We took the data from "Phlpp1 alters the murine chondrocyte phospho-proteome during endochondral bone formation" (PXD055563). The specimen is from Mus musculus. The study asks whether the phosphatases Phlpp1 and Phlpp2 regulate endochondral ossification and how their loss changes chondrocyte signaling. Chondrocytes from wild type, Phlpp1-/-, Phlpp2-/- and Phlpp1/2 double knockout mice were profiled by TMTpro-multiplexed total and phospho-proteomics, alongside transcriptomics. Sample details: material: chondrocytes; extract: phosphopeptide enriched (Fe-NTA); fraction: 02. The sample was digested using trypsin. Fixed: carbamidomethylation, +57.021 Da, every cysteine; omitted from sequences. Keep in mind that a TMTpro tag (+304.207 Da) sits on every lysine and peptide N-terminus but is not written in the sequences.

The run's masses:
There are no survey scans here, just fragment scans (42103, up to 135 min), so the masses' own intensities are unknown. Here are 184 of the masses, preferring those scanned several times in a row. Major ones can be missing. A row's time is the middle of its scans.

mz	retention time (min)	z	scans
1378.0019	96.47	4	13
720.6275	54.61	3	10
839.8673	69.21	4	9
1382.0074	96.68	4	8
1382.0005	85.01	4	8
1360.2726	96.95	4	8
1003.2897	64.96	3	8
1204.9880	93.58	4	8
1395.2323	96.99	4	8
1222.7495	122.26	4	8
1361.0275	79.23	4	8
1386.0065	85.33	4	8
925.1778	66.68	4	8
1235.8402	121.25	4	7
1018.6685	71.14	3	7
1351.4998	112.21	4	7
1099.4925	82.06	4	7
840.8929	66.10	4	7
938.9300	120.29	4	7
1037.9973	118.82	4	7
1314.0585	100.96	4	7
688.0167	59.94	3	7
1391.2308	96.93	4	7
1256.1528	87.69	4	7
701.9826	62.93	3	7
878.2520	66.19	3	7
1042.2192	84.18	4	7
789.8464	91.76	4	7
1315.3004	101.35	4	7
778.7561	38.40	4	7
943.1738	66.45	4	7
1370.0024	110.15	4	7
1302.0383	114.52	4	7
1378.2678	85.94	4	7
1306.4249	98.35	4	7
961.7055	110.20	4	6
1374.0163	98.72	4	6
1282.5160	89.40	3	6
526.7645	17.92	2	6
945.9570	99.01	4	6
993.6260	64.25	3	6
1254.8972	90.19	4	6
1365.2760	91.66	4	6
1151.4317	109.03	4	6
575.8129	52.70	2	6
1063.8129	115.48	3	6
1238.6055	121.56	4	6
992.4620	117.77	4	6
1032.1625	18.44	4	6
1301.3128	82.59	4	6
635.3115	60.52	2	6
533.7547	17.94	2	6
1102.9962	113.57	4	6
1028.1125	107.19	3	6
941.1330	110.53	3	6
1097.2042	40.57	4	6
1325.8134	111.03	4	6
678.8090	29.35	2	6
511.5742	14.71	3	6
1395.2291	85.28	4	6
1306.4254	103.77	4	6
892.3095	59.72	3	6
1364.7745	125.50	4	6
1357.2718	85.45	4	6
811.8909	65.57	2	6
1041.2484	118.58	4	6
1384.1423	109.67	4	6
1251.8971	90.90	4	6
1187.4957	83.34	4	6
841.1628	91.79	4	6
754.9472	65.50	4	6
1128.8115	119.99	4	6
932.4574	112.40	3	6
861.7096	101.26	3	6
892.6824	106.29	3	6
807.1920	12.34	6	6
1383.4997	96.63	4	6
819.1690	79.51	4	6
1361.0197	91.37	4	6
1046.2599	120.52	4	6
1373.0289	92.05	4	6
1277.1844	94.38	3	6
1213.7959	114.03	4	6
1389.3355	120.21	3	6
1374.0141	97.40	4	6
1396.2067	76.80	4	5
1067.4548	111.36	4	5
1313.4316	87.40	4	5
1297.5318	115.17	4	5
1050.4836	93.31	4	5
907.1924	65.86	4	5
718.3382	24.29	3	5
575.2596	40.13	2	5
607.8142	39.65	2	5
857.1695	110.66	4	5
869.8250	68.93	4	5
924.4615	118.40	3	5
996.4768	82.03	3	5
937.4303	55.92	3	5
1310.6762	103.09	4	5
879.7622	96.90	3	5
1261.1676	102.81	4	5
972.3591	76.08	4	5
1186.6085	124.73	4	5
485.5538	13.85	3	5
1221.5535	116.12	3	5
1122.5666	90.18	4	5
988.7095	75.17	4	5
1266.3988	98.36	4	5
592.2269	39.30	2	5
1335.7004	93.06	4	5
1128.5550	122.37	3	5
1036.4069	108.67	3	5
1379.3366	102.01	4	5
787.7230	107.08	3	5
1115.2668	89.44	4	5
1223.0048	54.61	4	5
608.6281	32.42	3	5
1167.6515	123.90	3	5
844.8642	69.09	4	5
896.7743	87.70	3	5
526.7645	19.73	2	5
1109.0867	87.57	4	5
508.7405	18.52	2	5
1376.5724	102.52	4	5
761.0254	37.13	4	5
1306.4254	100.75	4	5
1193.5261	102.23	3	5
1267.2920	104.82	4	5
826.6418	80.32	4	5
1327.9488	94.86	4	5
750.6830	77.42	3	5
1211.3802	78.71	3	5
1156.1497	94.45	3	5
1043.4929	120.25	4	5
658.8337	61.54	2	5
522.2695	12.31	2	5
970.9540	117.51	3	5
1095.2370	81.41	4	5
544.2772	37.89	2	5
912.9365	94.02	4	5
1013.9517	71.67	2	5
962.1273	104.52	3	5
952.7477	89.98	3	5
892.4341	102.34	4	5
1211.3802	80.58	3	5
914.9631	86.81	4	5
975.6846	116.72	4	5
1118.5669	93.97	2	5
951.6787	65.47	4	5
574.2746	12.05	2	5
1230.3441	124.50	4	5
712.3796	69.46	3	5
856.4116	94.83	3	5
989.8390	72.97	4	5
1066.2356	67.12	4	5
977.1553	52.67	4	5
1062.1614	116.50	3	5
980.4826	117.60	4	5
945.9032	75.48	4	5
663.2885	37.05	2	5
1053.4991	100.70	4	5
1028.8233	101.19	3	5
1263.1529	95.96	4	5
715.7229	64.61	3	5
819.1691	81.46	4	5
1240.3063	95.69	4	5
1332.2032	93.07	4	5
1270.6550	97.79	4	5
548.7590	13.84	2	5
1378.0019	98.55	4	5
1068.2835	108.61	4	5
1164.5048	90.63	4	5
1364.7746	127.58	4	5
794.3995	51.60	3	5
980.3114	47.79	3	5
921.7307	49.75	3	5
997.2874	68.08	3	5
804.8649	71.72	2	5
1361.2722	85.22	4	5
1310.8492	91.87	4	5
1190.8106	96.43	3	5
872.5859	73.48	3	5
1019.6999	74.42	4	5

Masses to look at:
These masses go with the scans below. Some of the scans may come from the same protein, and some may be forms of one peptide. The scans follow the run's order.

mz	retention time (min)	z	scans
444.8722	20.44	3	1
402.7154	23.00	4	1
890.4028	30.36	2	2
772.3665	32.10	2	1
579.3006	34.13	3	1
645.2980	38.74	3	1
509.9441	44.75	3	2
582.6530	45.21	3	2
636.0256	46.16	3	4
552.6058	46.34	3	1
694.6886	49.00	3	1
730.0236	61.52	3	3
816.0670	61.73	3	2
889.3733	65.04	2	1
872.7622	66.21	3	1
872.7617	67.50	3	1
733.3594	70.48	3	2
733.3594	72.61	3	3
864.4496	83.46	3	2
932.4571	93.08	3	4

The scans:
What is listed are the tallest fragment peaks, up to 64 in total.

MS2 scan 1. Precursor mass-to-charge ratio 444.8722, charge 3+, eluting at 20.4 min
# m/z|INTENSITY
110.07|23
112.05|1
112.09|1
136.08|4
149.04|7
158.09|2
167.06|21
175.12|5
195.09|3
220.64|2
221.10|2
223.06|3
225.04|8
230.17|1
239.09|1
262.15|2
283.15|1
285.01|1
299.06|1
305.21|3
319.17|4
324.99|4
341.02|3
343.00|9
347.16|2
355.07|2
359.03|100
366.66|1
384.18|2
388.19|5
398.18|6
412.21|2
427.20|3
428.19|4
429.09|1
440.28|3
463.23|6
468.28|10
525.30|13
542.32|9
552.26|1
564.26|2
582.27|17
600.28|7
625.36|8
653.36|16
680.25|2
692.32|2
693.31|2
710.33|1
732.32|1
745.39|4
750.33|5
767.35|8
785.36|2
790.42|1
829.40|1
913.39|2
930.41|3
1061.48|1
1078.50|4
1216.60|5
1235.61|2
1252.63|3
Putative IDs:
1. YGQHGS[Phospho]GSR: very high
Protein: Hornerin (HRNR, Q86YZ3, Homo sapiens), a common contaminant
Identified fragments: 175.12 = y1; 262.15 = y2; 319.17 = y3; 680.25 = y6; 468.28 = b1; 525.30 = b2; 653.36 = b3; 790.42 = b4; 158.09 = y1-17; 388.19 = y4-98; 582.27 = y6-98; 710.33 = y7-98; 767.35 = y8-98; 384.18 = y8-98^2; 440.28 = a1; 625.36 = a3; 412.21 = parent-98^3; 110.07 = imm(H); 112.09 = imm(R-17); 136.08 = imm(Y); 305.21 = intact tag

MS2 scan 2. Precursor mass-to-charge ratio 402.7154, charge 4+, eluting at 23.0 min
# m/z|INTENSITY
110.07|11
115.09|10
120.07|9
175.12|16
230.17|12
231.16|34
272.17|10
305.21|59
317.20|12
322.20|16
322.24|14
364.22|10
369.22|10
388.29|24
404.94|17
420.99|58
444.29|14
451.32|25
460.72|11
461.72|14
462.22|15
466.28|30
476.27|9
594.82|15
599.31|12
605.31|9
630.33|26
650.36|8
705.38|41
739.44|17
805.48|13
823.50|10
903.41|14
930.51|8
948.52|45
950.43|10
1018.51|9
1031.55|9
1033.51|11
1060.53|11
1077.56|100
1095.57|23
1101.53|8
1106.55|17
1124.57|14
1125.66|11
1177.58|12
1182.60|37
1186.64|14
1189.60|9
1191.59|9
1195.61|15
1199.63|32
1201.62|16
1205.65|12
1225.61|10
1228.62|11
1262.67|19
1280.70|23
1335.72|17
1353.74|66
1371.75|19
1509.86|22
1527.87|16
Putative IDs: not identified

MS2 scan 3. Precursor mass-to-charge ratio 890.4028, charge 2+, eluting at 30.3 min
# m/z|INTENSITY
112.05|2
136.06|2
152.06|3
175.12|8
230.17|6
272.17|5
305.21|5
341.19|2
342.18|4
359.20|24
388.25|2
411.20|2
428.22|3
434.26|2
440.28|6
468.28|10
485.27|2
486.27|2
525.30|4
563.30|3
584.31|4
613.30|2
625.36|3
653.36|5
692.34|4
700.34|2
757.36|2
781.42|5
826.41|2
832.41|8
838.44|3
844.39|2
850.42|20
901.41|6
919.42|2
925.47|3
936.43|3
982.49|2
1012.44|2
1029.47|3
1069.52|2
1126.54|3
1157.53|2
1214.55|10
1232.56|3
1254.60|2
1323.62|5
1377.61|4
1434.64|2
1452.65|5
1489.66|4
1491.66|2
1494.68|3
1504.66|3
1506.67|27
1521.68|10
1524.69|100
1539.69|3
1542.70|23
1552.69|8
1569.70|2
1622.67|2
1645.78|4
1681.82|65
Putative IDs:
1. YGQQGSGSGQS[Phospho]PSR: very high
Protein: Hornerin (HRNR, Q86YZ3, Homo sapiens), a common contaminant
Identified fragments: 175.12 = y1; 359.20 = y3; 468.28 = b1; 525.30 = b2; 653.36 = b3; 781.42 = b4; 838.44 = b5; 925.47 = b6; 982.49 = b7; 1069.52 = b8; 1126.54 = b9; 1254.60 = b10; 341.19 = y3-18; 342.18 = y3-17; 428.22 = y4-98; 613.30 = y6-98; 700.34 = y7-98; 757.36 = y8-98; 844.39 = y9-98; 901.41 = y10-98; 1029.47 = y11-98; 1157.53 = y12-98; 1214.55 = y13-98; 1323.62 = b11-98; 440.28 = a1; 625.36 = a3; 305.21 = intact tag

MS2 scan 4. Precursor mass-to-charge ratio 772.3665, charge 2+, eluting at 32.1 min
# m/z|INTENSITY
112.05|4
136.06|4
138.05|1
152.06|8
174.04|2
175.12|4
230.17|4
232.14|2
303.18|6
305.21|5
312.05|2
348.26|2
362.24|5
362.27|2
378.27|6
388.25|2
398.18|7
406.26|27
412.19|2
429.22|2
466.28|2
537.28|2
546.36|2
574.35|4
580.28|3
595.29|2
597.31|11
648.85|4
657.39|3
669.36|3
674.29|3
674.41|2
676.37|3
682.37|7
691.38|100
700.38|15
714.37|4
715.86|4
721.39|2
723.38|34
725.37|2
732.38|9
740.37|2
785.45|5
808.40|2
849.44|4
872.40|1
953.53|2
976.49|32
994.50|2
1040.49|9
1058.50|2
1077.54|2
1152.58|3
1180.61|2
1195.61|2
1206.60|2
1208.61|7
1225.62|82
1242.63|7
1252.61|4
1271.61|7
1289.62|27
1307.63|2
Putative IDs:
1. TPAM[Oxidation]QPAGS[Phospho]AGR: very high
Protein: a variant or close relative of Cordon-bleu protein-like 1 (Cobll1, Q3UMF0)
Identified fragments: 175.12 = y1; 232.14 = y2; 303.18 = y3; 406.26 = b1; 574.35 = b3; 721.39 = b4; 849.44 = b5; 429.22 = y5-98; 597.31 = y7-98; 725.37 = y8-98; 872.40 = y9-98; 1040.49 = y11-98; 657.39 = b4-64; 785.45 = b5-64; 953.53 = b7-64; 378.27 = a1; 546.36 = a3; 723.38 = parent-98^2; 740.37 = parent-64^2; 305.21 = intact tag

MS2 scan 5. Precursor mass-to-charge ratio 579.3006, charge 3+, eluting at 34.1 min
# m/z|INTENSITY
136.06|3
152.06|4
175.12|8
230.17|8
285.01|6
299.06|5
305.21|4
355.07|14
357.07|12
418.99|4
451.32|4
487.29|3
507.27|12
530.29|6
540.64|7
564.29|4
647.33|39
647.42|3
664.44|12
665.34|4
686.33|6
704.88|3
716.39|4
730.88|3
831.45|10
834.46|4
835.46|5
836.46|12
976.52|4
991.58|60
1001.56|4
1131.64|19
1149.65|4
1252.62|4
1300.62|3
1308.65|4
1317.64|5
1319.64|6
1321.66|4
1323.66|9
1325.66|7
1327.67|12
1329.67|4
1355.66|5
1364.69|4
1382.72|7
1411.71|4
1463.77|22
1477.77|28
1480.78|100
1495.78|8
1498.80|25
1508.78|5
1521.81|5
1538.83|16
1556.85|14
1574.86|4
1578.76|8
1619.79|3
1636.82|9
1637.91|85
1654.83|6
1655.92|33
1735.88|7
Putative IDs:
1. SDGT[Phospho]PTEGKR: high
2. SDGTPT[Phospho]EGKR: very low
The fragments leave the site open.
Protein: THO complex subunit 5 homolog (Thoc5, Q8BKT7)
Identified fragments, taking the likeliest candidate: 175.12 = y1; 664.44 = y3; 991.58 = y6; 507.27 = b2; 564.29 = b3; 647.42 = y3-17; 487.29 = y6-18^2; 1131.64 = y8-98; 647.33 = b4-98; 1735.88 = parent; 305.21 = intact tag

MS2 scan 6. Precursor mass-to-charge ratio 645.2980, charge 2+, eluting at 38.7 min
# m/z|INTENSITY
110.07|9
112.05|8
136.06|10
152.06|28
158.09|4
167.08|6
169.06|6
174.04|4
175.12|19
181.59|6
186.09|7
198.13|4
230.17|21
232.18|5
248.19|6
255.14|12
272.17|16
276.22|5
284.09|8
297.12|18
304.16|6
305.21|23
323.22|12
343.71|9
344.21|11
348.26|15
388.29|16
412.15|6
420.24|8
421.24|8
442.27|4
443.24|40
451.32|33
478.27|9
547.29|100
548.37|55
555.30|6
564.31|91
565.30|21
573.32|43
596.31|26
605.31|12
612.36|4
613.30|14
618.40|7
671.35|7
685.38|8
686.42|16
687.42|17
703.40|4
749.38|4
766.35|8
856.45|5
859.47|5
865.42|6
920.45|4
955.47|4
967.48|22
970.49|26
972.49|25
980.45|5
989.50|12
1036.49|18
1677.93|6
Putative IDs:
1. M[Oxidation]S[Phospho]LDGNPR: high
Protein: SPATS2-like protein (Spats2l, Q91WJ7)
Identified fragments: 175.12 = y1; 272.17 = y2; 443.24 = y4; 671.35 = y6; 158.09 = y1-17; 255.14 = y2-17; 749.38 = b4-98; 920.45 = b6-98; 596.31 = parent-98^2; 613.30 = parent-64^2; 305.21 = intact tag

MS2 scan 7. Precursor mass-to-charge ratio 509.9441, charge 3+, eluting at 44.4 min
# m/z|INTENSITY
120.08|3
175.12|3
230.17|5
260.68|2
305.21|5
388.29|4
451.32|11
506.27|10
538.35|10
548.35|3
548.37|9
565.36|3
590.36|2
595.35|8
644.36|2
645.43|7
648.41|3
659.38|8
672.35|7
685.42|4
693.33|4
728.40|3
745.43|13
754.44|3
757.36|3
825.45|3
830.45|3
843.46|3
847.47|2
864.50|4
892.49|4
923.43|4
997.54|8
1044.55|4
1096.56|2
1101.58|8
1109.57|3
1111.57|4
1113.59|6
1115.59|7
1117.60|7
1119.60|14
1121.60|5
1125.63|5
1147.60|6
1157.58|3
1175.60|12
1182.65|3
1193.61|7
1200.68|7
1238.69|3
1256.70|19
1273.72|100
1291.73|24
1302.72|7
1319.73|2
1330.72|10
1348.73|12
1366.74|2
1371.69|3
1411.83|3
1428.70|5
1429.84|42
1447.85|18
Putative IDs:
1. RSQS[Phospho]FSK: high
Protein: Cordon-bleu protein-like 1 (Cobll1, Q3UMF0)
Identified fragments: 451.32 = y1; 538.35 = y2; 685.42 = y3; 548.35 = b2; 754.44 = y4-98; 659.38 = b3-17; 745.43 = b4-98; 892.49 = b5-98; 648.41 = a3; 120.08 = imm(F); 305.21 = intact tag

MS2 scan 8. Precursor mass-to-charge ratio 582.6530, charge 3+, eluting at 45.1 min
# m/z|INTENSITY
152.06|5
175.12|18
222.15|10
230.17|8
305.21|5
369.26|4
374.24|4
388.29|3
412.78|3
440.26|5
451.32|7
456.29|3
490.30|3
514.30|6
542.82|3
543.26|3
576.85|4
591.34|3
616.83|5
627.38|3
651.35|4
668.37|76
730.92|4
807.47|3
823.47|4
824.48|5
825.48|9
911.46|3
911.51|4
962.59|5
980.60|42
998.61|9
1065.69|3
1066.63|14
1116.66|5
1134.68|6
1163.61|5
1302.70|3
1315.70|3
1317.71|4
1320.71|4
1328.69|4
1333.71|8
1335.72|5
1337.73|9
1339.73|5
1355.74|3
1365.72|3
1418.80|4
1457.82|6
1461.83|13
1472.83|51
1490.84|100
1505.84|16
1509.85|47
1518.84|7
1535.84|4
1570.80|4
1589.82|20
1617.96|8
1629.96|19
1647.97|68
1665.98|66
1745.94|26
Putative IDs:
1. KSSS[Phospho]PGPIER: very high
Protein: Predicted gene 7694 (Gm7694, J3QNH8)
Identified fragments: 175.12 = y1; 514.30 = y4; 668.37 = y6; 369.26 = b1^2; 412.78 = b2^2; 456.29 = b3^2; 616.83 = b6^2; 651.35 = y6-17; 911.46 = y9-98; 980.60 = b4-98; 1134.68 = b6-98; 1745.94 = parent; 305.21 = intact tag

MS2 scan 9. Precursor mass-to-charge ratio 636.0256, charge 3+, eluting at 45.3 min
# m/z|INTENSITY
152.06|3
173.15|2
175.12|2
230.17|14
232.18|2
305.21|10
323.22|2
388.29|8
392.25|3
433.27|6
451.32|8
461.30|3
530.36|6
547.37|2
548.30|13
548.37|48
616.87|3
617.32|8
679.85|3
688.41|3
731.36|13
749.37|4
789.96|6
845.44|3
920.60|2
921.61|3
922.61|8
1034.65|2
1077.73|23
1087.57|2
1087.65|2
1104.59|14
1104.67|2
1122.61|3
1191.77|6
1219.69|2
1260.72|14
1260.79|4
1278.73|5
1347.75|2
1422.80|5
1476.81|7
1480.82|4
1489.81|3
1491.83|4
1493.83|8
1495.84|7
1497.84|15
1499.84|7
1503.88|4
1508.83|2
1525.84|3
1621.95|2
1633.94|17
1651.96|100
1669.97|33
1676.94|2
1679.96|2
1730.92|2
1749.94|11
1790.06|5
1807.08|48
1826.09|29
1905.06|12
Putative IDs:
1. QDS[Phospho]NPKPK: very high
Protein: Cordon-bleu protein-like 1 (Cobll1, Q3UMF0)
Identified fragments: 451.32 = y1; 548.37 = y2; 1077.73 = y4; 1191.77 = y5; 433.27 = b1; 548.30 = b2; 679.85 = b6^2; 530.36 = y2-18; 1260.79 = y6-98; 688.41 = y7-98^2; 617.32 = b3-98; 731.36 = b4-98; 1260.72 = b6-98; 305.21 = intact tag

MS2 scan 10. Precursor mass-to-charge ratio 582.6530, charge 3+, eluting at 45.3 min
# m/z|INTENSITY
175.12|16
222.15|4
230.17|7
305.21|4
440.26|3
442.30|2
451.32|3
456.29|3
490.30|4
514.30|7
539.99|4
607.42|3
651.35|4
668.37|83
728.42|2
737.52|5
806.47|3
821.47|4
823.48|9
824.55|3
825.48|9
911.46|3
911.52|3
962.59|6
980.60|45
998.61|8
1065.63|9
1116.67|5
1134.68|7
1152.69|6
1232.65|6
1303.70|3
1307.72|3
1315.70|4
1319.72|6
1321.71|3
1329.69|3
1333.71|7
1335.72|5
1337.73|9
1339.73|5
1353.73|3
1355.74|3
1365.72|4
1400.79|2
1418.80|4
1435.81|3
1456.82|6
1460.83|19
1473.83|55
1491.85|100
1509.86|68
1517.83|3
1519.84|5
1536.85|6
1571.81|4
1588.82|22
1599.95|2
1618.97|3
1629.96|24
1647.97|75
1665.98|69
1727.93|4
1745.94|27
Same precursor as scan 8 and at about the same time. Recurring here: scan 8's b3^2, y1, y4 and y6.
Putative IDs:
1. KSSS[Phospho]PGPIER: very high
Protein: Predicted gene 7694 (Gm7694, J3QNH8)
Identified fragments: 175.12 = y1; 514.30 = y4; 668.37 = y6; 737.52 = b1; 824.55 = b2; 456.29 = b3^2; 1232.65 = b6; 1329.69 = b7; 651.35 = y6-17; 911.46 = y9-98; 980.60 = b4-98; 1134.68 = b6-98; 1745.94 = parent; 305.21 = intact tag

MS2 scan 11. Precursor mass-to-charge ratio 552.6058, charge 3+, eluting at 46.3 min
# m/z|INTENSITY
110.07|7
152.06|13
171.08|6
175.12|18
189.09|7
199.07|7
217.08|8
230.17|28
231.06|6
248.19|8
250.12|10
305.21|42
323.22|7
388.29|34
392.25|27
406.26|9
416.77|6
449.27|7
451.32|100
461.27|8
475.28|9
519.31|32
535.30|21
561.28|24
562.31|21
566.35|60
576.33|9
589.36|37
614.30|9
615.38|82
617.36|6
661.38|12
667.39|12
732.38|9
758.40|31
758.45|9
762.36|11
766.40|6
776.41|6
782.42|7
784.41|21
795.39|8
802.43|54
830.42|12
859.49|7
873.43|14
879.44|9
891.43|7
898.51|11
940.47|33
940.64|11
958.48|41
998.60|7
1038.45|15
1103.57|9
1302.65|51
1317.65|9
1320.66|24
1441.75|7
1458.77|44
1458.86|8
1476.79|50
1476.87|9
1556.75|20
Putative IDs:
1. ST[Phospho]SVDDTDK: low
2. STS[Phospho]VDDTDK: low
The fragments leave the site open.
Protein: Cordon-bleu protein-like 1 (Cobll1, Q3UMF0)
Identified fragments, taking the likeliest candidate: 451.32 = y1; 566.35 = y2; 667.39 = y3; 782.42 = y4; 392.25 = b1; 879.44 = y5-18; 475.28 = b2-98; 562.31 = b3-98; 661.38 = b4-98; 776.41 = b5-98; 891.43 = b6-98; 305.21 = intact tag

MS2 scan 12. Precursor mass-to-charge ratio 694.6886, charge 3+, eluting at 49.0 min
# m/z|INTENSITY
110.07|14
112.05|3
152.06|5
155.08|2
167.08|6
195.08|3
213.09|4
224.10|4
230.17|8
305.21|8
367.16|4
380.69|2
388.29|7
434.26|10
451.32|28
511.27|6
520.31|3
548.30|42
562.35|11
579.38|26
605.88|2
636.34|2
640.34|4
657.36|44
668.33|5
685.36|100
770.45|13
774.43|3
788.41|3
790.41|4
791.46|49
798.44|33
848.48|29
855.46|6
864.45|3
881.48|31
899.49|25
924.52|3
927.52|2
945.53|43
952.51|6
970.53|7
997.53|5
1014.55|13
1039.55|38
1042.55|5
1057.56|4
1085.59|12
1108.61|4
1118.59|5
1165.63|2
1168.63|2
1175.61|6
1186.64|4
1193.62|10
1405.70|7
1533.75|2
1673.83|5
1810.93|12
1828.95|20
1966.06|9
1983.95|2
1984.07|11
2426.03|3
Putative IDs:
1. ENHLTAS[Phospho]PGPDQK: very high
Protein: Cordon-bleu protein-like 1 (Cobll1, Q3UMF0)
Identified fragments: 451.32 = y1; 579.38 = y2; 791.46 = y4; 848.48 = y5; 945.53 = y6; 434.26 = b1; 548.30 = b2; 685.36 = b3; 798.44 = b4; 899.49 = b5; 970.53 = b6; 562.35 = y2-17; 774.43 = y4-17; 927.52 = y6-18; 1014.55 = y7-98; 1085.59 = y8-98; 1186.64 = y9-98; 668.33 = b3-17; 881.48 = b5-18; 952.51 = b6-18; 1039.55 = b7-98; 1193.62 = b9-98; 1405.70 = b11-98; 1533.75 = b12-98; 520.31 = a2; 657.36 = a3; 770.45 = a4; 155.08 = internal PG; 213.09 = internal PD; 367.16 = internal PGPD; 110.07 = imm(H); 305.21 = intact tag

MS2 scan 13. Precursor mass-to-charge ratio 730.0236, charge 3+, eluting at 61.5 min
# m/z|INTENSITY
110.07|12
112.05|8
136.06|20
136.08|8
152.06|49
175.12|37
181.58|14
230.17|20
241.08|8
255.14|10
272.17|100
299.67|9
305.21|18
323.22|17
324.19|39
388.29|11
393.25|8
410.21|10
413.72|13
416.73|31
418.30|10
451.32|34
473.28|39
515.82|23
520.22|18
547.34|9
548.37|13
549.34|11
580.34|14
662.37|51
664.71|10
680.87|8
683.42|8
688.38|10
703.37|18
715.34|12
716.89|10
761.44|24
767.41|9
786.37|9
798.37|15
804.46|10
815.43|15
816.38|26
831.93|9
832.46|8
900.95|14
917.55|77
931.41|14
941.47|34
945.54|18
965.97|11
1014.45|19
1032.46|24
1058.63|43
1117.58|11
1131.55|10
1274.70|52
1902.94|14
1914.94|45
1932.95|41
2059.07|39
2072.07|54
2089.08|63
Putative IDs:
1. RADANLLTDTGTESS[Phospho]PR: high
2. RADANLLTDTGTES[Phospho]SPR: very low
The fragments leave the site open.
Protein: Exosome complex component RRP46 (Exosc5, Q9CRA8)
Identified fragments, taking the likeliest candidate: 175.12 = y1; 272.17 = y2; 324.19 = b3^2; 832.46 = b5; 416.73 = b5^2; 945.54 = b6; 473.28 = b6^2; 1058.63 = b7; 580.34 = b8^2; 1274.70 = b9; 688.38 = b10^2; 716.89 = b11^2; 767.41 = b12^2; 831.93 = b13^2; 255.14 = y2-17; 715.34 = y7-98; 816.38 = y8-98; 931.41 = y9-98; 1032.46 = y10-98; 815.43 = b5-17; 804.46 = a5; 917.55 = a6; 305.21 = intact tag

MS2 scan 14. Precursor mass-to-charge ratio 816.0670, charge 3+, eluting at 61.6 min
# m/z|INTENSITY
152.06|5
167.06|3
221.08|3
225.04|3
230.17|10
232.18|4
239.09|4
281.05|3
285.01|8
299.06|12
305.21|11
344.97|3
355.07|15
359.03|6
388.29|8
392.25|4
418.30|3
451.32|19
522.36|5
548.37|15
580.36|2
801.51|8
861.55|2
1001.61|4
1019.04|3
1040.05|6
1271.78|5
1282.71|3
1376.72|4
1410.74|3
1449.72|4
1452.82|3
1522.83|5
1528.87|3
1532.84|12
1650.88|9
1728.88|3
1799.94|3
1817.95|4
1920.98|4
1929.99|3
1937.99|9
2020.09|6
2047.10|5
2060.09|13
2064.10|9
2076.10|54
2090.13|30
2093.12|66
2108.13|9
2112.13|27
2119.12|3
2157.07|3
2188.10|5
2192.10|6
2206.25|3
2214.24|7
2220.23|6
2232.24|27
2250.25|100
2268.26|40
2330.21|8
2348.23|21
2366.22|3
Putative IDs:
1. SS[Phospho]SSSQESLNRPLS[Phospho]AK: very low
2. SSS[Phospho]SSQESLNRPLS[Phospho]AK: very low
3. SSSSS[Phospho]QESLNRPLS[Phospho]AK: very low
4. SSSS[Phospho]SQESLNRPLS[Phospho]AK: very low
The fragments leave the site open.
Protein: CLIP-associating protein 1 (Clasp1, Q80TV8)
Identified fragments, taking the likeliest candidate: 451.32 = y1; 522.36 = y2; 1282.71 = y8; 392.25 = b1; 801.51 = y5-98; 1271.78 = y9-98; 1528.87 = y11-98; 1449.72 = b11-98; 305.21 = intact tag

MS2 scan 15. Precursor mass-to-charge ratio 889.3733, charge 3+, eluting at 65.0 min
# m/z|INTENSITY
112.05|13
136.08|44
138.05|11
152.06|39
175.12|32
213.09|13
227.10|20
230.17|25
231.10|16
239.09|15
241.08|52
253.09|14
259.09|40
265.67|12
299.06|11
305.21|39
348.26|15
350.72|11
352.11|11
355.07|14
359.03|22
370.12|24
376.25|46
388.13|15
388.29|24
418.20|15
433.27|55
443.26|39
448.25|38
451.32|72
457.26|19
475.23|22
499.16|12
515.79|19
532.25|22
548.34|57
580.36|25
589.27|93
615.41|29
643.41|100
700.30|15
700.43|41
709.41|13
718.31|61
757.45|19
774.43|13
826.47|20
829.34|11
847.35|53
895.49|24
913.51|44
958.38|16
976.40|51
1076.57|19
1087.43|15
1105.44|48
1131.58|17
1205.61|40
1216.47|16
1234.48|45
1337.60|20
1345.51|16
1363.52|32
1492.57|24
Putative IDs:
1. AGPLGGS[Phospho]SYEEEEEEEGGGGGER: moderate
2. AGPLGGSS[Phospho]YEEEEEEEGGGGGER: very low
The fragments leave the site open.
Protein: Nectin-1 (Nectin1, Q9JKF6)
Identified fragments, taking the likeliest candidate: 175.12 = y1; 418.20 = y4; 475.23 = y5; 532.25 = y6; 589.27 = y7; 718.31 = y8; 847.35 = y9; 976.40 = y10; 1105.44 = y11; 1234.48 = y12; 1363.52 = y13; 1492.57 = y14; 376.25 = b1; 433.27 = b2; 643.41 = b4; 700.43 = b5; 757.45 = b6; 700.30 = y8-18; 829.34 = y9-18; 958.38 = y10-18; 1087.43 = y11-18; 1216.47 = y12-18; 1345.51 = y13-18; 826.47 = b7-98; 913.51 = b8-98; 1076.57 = b9-98; 1205.61 = b10-98; 348.26 = a1; 615.41 = a4; 231.10 = internal EE-28; 241.08 = internal EE-18; 259.09 = internal EE; 370.12 = internal EEE-18; 388.13 = internal EEE; 136.08 = imm(Y); 305.21 = intact tag

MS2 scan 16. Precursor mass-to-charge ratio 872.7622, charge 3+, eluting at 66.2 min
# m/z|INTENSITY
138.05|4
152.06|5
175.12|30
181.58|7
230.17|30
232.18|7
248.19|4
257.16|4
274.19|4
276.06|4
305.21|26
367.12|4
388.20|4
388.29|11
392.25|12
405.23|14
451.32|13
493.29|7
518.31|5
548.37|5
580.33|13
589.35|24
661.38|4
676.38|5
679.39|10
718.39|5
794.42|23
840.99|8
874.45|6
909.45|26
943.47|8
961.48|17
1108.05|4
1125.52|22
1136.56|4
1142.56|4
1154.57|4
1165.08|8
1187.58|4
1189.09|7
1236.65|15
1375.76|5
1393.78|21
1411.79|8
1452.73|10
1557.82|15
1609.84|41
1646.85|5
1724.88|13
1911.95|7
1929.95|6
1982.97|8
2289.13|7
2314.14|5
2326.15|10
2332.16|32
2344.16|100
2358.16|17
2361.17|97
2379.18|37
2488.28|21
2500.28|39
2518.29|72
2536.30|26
Putative IDs:
1. STSVDDTDKSSS[Phospho]EAIMVR: low
2. STSVDDTDKSS[Phospho]SEAIMVR: low
The fragments leave the site open.
Protein: Cordon-bleu protein-like 1 (Cobll1, Q3UMF0)
Identified fragments, taking the likeliest candidate: 175.12 = y1; 274.19 = y2; 405.23 = y3; 518.31 = y4; 589.35 = y5; 718.39 = y6; 392.25 = b1; 493.29 = b2; 580.33 = b3; 679.39 = b4; 794.42 = b5; 909.45 = b6; 1125.52 = b8; 1557.82 = b9; 257.16 = y2-17; 388.20 = y3-17; 874.45 = y8-98; 961.48 = y9-98; 1393.78 = y10-98; 1609.84 = y12-98; 1724.88 = y13-98; 661.38 = b4-18; 1929.95 = b13-98; 305.21 = intact tag

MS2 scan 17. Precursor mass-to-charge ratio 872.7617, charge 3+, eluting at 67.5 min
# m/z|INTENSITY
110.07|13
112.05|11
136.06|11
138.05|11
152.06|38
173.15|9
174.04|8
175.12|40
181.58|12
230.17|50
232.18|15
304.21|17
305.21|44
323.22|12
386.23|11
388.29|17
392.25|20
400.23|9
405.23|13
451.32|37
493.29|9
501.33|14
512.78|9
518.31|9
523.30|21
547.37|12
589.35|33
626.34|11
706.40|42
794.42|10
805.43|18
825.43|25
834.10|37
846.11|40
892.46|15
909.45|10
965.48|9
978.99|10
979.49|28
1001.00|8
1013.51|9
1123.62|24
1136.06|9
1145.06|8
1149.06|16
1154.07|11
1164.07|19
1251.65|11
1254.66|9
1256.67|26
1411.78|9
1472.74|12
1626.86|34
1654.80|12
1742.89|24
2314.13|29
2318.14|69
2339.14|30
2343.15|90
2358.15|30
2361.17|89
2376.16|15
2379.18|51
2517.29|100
Putative IDs:
1. STS[Phospho]VDDTDKSSSEAIMVR: low
2. STSVDDT[Phospho]DKSSSEAIMVR: low
The fragments leave the site open.
Protein: Cordon-bleu protein-like 1 (Cobll1, Q3UMF0)
Identified fragments, taking the likeliest candidate: 175.12 = y1; 405.23 = y3; 518.31 = y4; 589.35 = y5; 805.43 = y7; 892.46 = y8; 979.49 = y9; 1411.78 = y10; 706.40 = y10^2; 1742.89 = y13; 978.99 = y15^2; 392.25 = b1; 493.29 = b2; 1013.51 = y16-98^2; 965.48 = b13-98^2; 1001.00 = b14-98^2; 305.21 = intact tag

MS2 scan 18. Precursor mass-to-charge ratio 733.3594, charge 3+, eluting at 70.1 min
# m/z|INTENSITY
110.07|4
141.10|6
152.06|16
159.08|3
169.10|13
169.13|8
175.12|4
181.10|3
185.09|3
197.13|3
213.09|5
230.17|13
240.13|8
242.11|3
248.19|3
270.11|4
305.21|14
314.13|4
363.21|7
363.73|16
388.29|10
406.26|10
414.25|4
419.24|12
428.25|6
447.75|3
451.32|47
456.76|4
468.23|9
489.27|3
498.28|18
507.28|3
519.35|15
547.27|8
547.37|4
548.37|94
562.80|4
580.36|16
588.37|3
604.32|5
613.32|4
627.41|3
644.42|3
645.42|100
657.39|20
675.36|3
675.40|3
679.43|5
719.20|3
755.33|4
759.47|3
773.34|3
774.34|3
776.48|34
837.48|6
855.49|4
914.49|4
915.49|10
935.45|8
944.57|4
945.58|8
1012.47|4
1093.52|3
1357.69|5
Putative IDs:
1. TLSS[Phospho]PTGTET[Phospho]NPPK: very low
2. TLSS[Phospho]PTGT[Phospho]ETNPPK: very low
3. TLSS[Phospho]PT[Phospho]GTETNPPK: very low
4. TLS[Phospho]SPTGTET[Phospho]NPPK: very low
The fragments leave the site open.
Protein: Cordon-bleu protein-like 1 (Cobll1, Q3UMF0), if the peptide is right
Identified fragments, taking the likeliest candidate: 451.32 = y1; 548.37 = y2; 645.42 = y3; 759.47 = y4; 406.26 = b1; 519.35 = b2; 627.41 = y3-18; 588.37 = b3-18; 675.40 = b4-98; 159.08 = internal TG; 305.21 = intact tag

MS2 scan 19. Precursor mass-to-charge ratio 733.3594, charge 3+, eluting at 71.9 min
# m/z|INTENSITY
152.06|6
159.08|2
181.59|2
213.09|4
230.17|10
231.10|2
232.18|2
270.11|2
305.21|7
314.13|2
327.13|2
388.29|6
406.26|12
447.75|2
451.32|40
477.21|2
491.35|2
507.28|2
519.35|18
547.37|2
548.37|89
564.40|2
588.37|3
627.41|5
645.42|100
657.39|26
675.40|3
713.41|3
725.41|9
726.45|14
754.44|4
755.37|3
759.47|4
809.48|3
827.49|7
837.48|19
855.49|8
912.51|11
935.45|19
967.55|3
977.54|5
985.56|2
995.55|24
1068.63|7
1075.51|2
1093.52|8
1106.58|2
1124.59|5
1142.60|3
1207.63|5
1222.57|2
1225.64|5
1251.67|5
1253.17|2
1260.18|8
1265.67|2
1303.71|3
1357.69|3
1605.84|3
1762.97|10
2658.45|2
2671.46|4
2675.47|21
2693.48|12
Putative IDs:
1. TLSS[Phospho]PTGTET[Phospho]NPPK: very low
2. TLSS[Phospho]PTGT[Phospho]ETNPPK: very low
3. TLSS[Phospho]PT[Phospho]GTETNPPK: very low
4. TLS[Phospho]SPTGTET[Phospho]NPPK: very low
The fragments leave the site open.
Protein: Cordon-bleu protein-like 1 (Cobll1, Q3UMF0), if the peptide is right
Identified fragments, taking the likeliest candidate: 451.32 = y1; 548.37 = y2; 645.42 = y3; 759.47 = y4; 406.26 = b1; 519.35 = b2; 627.41 = y3-18; 588.37 = b3-18; 675.40 = b4-98; 755.37 = b4-18; 491.35 = a2; 159.08 = internal TG; 213.09 = internal TE-18; 231.10 = internal TE; 305.21 = intact tag

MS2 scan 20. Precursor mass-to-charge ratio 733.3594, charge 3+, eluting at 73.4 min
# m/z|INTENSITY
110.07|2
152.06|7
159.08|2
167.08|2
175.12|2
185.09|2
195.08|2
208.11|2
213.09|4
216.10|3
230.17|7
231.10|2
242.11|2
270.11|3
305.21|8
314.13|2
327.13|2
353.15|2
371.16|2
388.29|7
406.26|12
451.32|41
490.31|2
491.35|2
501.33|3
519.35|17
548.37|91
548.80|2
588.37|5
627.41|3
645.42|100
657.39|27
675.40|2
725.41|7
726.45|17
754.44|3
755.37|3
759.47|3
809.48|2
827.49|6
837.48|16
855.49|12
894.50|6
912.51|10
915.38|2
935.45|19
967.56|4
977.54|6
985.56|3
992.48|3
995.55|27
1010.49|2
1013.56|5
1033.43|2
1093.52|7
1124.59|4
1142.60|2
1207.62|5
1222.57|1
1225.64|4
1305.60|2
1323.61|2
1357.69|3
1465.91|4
Putative IDs:
1. TLS[Phospho]S[Phospho]PTGTETNPPK: low
2. TLSS[Phospho]PT[Phospho]GTETNPPK: very low
3. TLS[Phospho]SPT[Phospho]GTETNPPK: very low
4. TLSS[Phospho]PTGTET[Phospho]NPPK: very low
The fragments leave the site open.
Protein: Cordon-bleu protein-like 1 (Cobll1, Q3UMF0)
Identified fragments, taking the likeliest candidate: 451.32 = y1; 548.37 = y2; 645.42 = y3; 759.47 = y4; 406.26 = b1; 519.35 = b2; 627.41 = y3-18; 501.33 = b2-18; 588.37 = b3-98; 755.37 = b4-98; 1033.43 = b6-18; 1010.49 = b7-98; 491.35 = a2; 159.08 = internal TG; 213.09 = internal TE-18; 216.10 = internal TN; 231.10 = internal TE; 305.21 = intact tag

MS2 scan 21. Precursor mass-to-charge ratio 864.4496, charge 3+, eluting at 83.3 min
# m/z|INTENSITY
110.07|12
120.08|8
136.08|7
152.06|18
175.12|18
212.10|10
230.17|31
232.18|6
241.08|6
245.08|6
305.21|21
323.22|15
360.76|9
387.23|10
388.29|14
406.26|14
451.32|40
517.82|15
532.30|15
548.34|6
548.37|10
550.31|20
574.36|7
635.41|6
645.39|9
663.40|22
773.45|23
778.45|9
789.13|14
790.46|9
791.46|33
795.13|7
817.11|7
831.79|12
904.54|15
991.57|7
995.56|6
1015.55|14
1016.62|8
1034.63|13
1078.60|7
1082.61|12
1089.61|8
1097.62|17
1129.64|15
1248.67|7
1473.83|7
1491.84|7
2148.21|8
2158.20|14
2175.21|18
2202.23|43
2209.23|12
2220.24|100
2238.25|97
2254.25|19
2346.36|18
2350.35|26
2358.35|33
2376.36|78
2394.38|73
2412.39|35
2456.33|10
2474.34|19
Putative IDs:
1. TGSLQLSSTS[Phospho]IGTSS[Phospho]LKR: very low
2. TGSLQLSSTS[Phospho]IGTS[Phospho]SLKR: very low
3. TGSLQLSSTS[Phospho]IGT[Phospho]SSLKR: very low
4. TGSLQLSST[Phospho]SIGTSS[Phospho]LKR: very low
The fragments leave the site open.
Protein: Cordon-bleu protein-like 1 (Cobll1, Q3UMF0), if the peptide is right
Identified fragments, taking the likeliest candidate: 175.12 = y1; 360.76 = y3^2; 406.26 = b1; 550.31 = b3; 663.40 = b4; 791.46 = b5; 904.54 = b6; 991.57 = b7; 1078.60 = b8; 1034.63 = y7-98; 517.82 = y7-98^2; 574.36 = y8-98^2; 532.30 = b3-18; 645.39 = b4-18; 773.45 = b5-18; 1248.67 = b10-98; 635.41 = a4; 831.79 = parent-98^3; 305.21 = intact tag

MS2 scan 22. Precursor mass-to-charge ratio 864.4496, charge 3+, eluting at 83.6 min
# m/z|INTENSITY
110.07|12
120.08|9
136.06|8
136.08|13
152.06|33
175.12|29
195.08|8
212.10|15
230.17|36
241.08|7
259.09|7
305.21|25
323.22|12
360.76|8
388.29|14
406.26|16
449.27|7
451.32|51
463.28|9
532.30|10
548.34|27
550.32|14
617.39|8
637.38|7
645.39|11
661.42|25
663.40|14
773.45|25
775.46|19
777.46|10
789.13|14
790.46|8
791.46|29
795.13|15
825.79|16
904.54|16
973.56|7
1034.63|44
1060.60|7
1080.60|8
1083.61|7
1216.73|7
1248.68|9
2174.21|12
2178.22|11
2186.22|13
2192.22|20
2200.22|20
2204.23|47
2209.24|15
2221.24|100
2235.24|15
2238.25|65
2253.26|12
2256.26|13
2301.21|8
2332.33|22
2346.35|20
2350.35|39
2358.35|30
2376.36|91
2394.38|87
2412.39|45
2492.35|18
Putative IDs:
1. TGSLQLS[Phospho]STSIGTSS[Phospho]LKR: very low
2. TGSLQLS[Phospho]STSIGTS[Phospho]SLKR: very low
3. TGSLQLSSTS[Phospho]IGTSS[Phospho]LKR: very low
4. TGSLQLSS[Phospho]TSIGTSS[Phospho]LKR: very low
The fragments leave the site open.
Protein: Cordon-bleu protein-like 1 (Cobll1, Q3UMF0), if the peptide is right
Identified fragments, taking the likeliest candidate: 175.12 = y1; 360.76 = y3^2; 406.26 = b1; 463.28 = b2; 550.32 = b3; 663.40 = b4; 791.46 = b5; 904.54 = b6; 1034.63 = y7-98; 532.30 = b3-18; 645.39 = b4-18; 773.45 = b5-18; 973.56 = b7-98; 1060.60 = b8-98; 1248.68 = b10-98; 305.21 = intact tag

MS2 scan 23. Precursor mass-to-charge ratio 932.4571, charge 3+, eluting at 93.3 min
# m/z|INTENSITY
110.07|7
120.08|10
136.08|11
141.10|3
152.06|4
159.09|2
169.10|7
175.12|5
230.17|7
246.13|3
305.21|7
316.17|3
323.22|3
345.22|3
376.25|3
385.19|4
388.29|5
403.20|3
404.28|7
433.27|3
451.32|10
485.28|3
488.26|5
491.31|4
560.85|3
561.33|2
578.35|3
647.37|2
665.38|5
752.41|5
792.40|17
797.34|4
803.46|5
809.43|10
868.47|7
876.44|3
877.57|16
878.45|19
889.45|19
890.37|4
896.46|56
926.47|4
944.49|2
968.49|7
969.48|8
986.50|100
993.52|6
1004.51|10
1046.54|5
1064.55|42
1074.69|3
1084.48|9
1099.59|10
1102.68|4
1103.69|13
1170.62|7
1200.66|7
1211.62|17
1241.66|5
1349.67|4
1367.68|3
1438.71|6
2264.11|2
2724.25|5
Putative IDs:
1. VSSSSGSPAFSSAAALPPGSYAS[Phospho]LGR: moderate
2. VSSSSGSPAFSSAAALPPGS[Phospho]YASLGR: very low
The fragments leave the site open.
Protein: CLIP-associating protein 1 (Clasp1, Q80TV8)
Identified fragments, taking the likeliest candidate: 175.12 = y1; 345.22 = y3; 890.37 = y8; 1084.48 = y10; 404.28 = b1; 491.31 = b2; 578.35 = b3; 665.38 = b4; 752.41 = b5; 809.43 = b6; 896.46 = b7; 993.52 = b8; 1064.55 = b9; 1211.62 = b10; 485.28 = y5-98; 792.40 = y8-98; 889.45 = y9-98; 986.50 = y10-98; 1099.59 = y11-98; 1170.62 = y12-98; 1241.66 = y13-98; 647.37 = b4-18; 878.45 = b7-18; 1046.54 = b9-18; 1367.68 = b12-18; 1438.71 = b13-18; 868.47 = a7; 141.10 = internal PA-28; 169.10 = internal PA; 316.17 = internal PAF; 403.20 = internal SPAF; 120.08 = imm(F); 136.08 = imm(Y); 305.21 = intact tag

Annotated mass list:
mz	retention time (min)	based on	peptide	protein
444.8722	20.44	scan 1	YGQHGS[Phospho]GSR	HRNR of Homo sapiens, a contaminant
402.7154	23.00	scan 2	unknown	-
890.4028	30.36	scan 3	YGQQGSGSGQS[Phospho]PSR	HRNR of Homo sapiens, a contaminant
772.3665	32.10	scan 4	TPAM[Oxidation]QPAGS[Phospho]AGR	a variant or close relative of Cobll1
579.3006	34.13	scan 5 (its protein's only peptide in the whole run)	SDGT[Phospho]PTEGKR (site uncertain)	Thoc5 (rests on one peptide)
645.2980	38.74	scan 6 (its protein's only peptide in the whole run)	M[Oxidation]S[Phospho]LDGNPR	Spats2l (rests on one peptide)
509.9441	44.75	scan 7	RSQS[Phospho]FSK	Cobll1
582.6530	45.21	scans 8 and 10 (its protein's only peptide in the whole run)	KSSS[Phospho]PGPIER	Predicted gene 7694 (J3QNH8) (rests on one peptide)
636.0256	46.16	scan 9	QDS[Phospho]NPKPK	Cobll1
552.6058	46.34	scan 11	ST[Phospho]SVDDTDK (site uncertain)	Cobll1
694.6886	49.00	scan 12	ENHLTAS[Phospho]PGPDQK	Cobll1
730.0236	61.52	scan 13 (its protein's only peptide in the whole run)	RADANLLTDTGTESS[Phospho]PR (site uncertain)	Exosc5 (rests on one peptide)
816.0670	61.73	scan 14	SS[Phospho]SSSQESLNRPLS[Phospho]AK (site uncertain)	Clasp1
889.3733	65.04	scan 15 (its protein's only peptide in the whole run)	AGPLGGS[Phospho]SYEEEEEEEGGGGGER (site uncertain)	Nectin1 (rests on one peptide)
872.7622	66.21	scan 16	STSVDDTDKSSS[Phospho]EAIMVR (site uncertain)	Cobll1
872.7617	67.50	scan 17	STS[Phospho]VDDTDKSSSEAIMVR (site uncertain)	Cobll1
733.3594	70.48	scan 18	TLSS[Phospho]PTGTET[Phospho]NPPK (only a guess)	Cobll1, if the peptide is right
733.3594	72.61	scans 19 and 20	TLS[Phospho]S[Phospho]PTGTETNPPK (site uncertain)	Cobll1
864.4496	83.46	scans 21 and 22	TGSLQLSSTS[Phospho]IGTSS[Phospho]LKR (only a guess)	Cobll1, if the peptide is right
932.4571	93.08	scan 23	VSSSSGSPAFSSAAALPPGSYAS[Phospho]LGR (site uncertain)	Clasp1

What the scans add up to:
- Scans 1 and 3: 2 peptides of Hornerin (HRNR, Q86YZ3, Homo sapiens), a common contaminant. These scans cover residues 283-291 and 649-662 of its 2850 residues.
- Scans 4, 7, 9, 11, 12, 16, 17 and 20: 7 peptides of Cordon-bleu protein-like 1 (Cobll1, Q3UMF0) or of its close relatives. Scans 18, 19, 21 and 22 may belong here too.
- Scans 14 and 23: 2 peptides of CLIP-associating protein 1 (Clasp1, Q80TV8). These scans cover residues 555-570 and 614-639 of its 1535 residues.